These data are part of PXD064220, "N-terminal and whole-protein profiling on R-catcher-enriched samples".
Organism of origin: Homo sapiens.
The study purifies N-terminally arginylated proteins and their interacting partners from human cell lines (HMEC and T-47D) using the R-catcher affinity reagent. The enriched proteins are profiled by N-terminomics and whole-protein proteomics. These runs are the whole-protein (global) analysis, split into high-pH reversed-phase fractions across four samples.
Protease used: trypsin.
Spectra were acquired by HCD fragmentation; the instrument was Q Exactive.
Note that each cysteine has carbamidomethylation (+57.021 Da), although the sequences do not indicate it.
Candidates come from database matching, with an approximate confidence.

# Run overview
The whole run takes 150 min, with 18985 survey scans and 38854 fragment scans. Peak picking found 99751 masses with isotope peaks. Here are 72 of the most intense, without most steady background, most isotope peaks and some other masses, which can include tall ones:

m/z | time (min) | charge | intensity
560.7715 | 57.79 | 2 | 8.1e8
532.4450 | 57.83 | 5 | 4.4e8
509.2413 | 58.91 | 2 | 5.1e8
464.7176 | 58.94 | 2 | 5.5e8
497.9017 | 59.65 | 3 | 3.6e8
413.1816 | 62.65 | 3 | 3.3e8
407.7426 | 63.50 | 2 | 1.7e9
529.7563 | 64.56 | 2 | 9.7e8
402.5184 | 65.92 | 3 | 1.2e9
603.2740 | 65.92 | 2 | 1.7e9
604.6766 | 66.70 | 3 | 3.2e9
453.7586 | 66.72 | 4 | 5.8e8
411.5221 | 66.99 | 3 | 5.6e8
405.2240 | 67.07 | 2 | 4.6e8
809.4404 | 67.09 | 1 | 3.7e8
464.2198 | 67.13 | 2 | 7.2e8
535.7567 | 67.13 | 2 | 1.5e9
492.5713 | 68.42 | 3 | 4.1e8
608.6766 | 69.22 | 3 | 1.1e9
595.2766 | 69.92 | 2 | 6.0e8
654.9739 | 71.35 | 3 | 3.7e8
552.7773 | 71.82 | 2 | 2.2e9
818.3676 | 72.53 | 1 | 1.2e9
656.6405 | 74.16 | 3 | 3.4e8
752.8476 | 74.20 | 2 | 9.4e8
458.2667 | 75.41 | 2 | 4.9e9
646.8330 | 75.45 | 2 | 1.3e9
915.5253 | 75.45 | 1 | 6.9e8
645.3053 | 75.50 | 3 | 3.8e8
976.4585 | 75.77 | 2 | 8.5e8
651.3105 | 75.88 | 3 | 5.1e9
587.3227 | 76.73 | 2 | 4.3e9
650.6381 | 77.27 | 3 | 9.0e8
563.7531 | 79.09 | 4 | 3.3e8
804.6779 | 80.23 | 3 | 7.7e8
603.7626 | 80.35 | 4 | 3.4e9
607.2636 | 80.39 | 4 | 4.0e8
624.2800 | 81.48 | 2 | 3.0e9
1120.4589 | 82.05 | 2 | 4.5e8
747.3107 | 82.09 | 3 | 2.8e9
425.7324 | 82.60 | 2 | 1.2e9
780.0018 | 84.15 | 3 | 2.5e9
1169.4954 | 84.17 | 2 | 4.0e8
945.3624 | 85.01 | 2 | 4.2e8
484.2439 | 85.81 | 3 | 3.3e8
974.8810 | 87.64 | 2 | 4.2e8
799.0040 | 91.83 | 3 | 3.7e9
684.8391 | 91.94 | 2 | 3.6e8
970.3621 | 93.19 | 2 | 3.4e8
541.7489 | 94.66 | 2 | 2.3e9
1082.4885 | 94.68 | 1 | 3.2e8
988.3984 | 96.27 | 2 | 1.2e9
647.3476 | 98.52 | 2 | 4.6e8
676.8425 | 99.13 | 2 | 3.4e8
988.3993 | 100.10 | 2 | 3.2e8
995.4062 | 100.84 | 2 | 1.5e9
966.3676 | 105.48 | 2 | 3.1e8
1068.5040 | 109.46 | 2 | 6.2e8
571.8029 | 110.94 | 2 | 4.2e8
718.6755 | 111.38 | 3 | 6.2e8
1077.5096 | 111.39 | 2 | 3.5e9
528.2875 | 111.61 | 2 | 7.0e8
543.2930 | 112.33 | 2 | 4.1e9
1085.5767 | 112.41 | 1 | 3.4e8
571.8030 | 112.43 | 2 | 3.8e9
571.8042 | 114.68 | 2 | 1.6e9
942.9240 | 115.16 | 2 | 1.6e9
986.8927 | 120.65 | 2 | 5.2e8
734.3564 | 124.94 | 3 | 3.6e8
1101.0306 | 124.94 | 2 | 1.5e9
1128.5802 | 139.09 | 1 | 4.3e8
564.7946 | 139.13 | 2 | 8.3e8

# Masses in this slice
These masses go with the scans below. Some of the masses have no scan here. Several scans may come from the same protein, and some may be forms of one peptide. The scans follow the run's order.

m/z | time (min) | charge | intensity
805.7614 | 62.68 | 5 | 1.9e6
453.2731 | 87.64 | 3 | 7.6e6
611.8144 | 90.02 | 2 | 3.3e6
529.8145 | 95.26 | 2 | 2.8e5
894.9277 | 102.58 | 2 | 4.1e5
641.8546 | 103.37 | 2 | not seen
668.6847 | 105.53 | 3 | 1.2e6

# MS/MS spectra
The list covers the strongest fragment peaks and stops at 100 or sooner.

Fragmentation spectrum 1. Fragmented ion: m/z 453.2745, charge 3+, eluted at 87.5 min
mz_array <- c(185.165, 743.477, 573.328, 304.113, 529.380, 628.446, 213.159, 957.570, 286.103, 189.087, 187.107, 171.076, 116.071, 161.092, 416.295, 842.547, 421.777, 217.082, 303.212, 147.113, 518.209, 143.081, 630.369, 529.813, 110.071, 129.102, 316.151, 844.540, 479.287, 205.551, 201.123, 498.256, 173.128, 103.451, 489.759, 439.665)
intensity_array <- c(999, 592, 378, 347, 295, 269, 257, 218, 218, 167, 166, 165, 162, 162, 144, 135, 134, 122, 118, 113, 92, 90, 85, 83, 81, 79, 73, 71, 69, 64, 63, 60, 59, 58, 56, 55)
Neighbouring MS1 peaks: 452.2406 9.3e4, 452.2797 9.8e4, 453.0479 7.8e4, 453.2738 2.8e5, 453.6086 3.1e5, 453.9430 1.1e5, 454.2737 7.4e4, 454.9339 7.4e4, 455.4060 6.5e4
Identified fragments: 129.102 y1-H2O | 147.113 y1 | 161.092 int ST-CO | 171.076 int ST-H2O | 173.128 int LS-CO | 185.165 a2 | 189.087 int ST | 201.123 int LS | 213.159 b2 | 217.082 int TD | 286.103 int STD-H2O | 303.212 y2 | 304.113 int STD | 316.151 int TDV | 416.295 y3 | 421.777 y7^2 | 479.287 y8^2 | 498.256 b5-H2O | 529.380 y4 | 529.813 y9^2 | 573.328 y10^2 | 628.446 y5 | 743.477 y6 | 842.547 y7 | 957.570 y8
Possible peptides:
1. VLSTDVDVILRK	very strong

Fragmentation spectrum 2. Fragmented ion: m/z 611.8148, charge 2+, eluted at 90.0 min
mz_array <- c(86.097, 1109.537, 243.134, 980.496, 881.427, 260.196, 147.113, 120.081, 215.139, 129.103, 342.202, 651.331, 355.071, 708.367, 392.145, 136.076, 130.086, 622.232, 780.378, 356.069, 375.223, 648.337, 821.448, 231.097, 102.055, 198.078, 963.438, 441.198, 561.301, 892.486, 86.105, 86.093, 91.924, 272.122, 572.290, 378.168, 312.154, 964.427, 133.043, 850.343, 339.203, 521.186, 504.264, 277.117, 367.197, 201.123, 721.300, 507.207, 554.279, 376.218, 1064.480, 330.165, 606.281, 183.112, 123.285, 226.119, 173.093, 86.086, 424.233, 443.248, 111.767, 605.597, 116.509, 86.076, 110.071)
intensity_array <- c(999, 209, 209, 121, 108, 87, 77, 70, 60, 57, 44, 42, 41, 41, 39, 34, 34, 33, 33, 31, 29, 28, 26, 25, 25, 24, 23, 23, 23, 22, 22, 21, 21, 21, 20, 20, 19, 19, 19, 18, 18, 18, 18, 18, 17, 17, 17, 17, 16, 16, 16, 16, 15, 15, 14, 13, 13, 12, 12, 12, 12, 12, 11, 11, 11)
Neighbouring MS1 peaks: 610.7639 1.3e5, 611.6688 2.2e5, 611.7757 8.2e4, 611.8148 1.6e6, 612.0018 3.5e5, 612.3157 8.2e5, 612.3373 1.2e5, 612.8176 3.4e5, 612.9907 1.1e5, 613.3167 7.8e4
Identified fragments: 86.097 immonium L/I | 102.055 immonium E | 120.081 immonium F | 129.103 y1-H2O | 130.086 y1-NH3 | 147.113 y1 | 183.112 int VT-H2O | 201.123 int VT | 215.139 a2 | 231.097 int TE | 243.134 b2 | 260.196 y2 | 277.117 int EF | 312.154 int VTE-H2O | 330.165 int VTE | 342.202 b3 | 375.223 y3 | 378.168 int TEF | 392.145 int FED | 443.248 b4 | 504.264 y4 | 507.207 int TEFE | 521.186 int EFED | 554.279 b5-H2O | 572.290 b5 | 651.331 y5 | 780.378 y6 | 881.427 y7 | 963.438 b8 | 980.496 y8
Possible peptides:
1. VE[Methyl]VTEFEDIK	moderate

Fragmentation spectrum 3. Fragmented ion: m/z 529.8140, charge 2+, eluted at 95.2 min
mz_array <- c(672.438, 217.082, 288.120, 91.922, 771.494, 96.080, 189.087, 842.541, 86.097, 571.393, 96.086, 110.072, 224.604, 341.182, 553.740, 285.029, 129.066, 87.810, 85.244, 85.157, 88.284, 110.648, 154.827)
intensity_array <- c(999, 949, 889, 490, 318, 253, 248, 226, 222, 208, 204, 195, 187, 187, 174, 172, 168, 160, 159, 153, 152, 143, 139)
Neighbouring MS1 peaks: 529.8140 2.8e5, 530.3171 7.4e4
Identified fragments: 86.097 immonium L/I | 189.087 a2 | 217.082 b2 | 288.120 b3 | 571.393 y5 | 672.438 y6 | 771.494 y7 | 842.541 y8
Possible peptides:
1. TDAVTVLLAR	strong

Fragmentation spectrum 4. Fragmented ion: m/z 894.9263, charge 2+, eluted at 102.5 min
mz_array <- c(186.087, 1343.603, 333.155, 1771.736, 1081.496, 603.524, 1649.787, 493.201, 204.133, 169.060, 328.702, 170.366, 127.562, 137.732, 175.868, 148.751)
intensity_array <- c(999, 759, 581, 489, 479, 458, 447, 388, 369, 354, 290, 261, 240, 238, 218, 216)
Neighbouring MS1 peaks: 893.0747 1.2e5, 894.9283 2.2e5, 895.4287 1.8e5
Identified fragments: 169.060 b2-NH3 | 186.087 b2 | 204.133 y2 | 333.155 b3 | 1343.603 b12
Possible peptides:
1. GQFLDFSTM[Oxidation]QATELGK	strong

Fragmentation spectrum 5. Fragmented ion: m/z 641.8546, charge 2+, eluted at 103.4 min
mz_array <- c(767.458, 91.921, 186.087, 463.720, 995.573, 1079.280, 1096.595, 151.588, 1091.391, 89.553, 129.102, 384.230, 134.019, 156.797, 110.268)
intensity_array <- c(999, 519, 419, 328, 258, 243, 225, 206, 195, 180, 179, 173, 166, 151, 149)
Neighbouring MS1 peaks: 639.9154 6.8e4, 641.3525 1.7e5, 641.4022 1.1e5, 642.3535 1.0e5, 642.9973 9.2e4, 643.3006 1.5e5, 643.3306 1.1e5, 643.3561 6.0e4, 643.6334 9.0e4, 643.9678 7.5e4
Identified fragments: 186.087 b2 | 384.230 y6^2 | 767.458 y6 | 995.573 y8 | 1096.595 y9
Possible peptides:
1. GQTDLPPWVLR isolated at M+1	moderate

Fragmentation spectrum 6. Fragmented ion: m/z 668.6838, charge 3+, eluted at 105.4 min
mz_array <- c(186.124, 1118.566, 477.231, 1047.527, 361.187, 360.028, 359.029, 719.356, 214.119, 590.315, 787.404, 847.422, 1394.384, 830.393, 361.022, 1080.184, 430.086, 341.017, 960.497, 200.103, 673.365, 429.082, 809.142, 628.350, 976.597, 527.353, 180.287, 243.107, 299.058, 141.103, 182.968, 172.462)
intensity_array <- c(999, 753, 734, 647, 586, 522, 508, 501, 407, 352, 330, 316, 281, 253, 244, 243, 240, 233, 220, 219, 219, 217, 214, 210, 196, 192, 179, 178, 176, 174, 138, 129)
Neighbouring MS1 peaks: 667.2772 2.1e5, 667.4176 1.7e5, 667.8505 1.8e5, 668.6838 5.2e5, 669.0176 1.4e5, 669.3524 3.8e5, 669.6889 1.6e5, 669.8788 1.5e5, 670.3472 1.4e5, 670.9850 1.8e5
Identified fragments: 186.124 a2 | 200.103 int AQ | 214.119 b2 | 243.107 int QN | 361.187 b3 | 477.231 y5 | 590.315 y6 | 673.365 b6 | 719.356 y7 | 787.404 b7 | 830.393 y8-NH3 | 847.422 y8 | 960.497 y9 | 1047.527 y10 | 1118.566 y11
Possible peptides:
1. NVFIAQNVASLQELGGSEK	very strong

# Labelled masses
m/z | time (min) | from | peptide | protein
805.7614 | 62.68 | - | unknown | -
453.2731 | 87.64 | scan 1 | VLSTDVDVILRK | ABHD10
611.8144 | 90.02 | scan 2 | VE[Methyl]VTEFEDIK (uncertain) | SET (or a close relative), if the peptide is right
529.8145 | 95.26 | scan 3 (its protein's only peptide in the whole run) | TDAVTVLLAR | WWC3 (rests on one peptide)
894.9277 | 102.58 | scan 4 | GQFLDFSTM[Oxidation]QATELGK | PRRC2A
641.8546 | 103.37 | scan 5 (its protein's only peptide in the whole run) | GQTDLPPWVLR isolated at M+1 (uncertain) | WWC3, if the peptide is right (rests on one peptide)
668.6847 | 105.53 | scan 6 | NVFIAQNVASLQELGGSEK | UBR4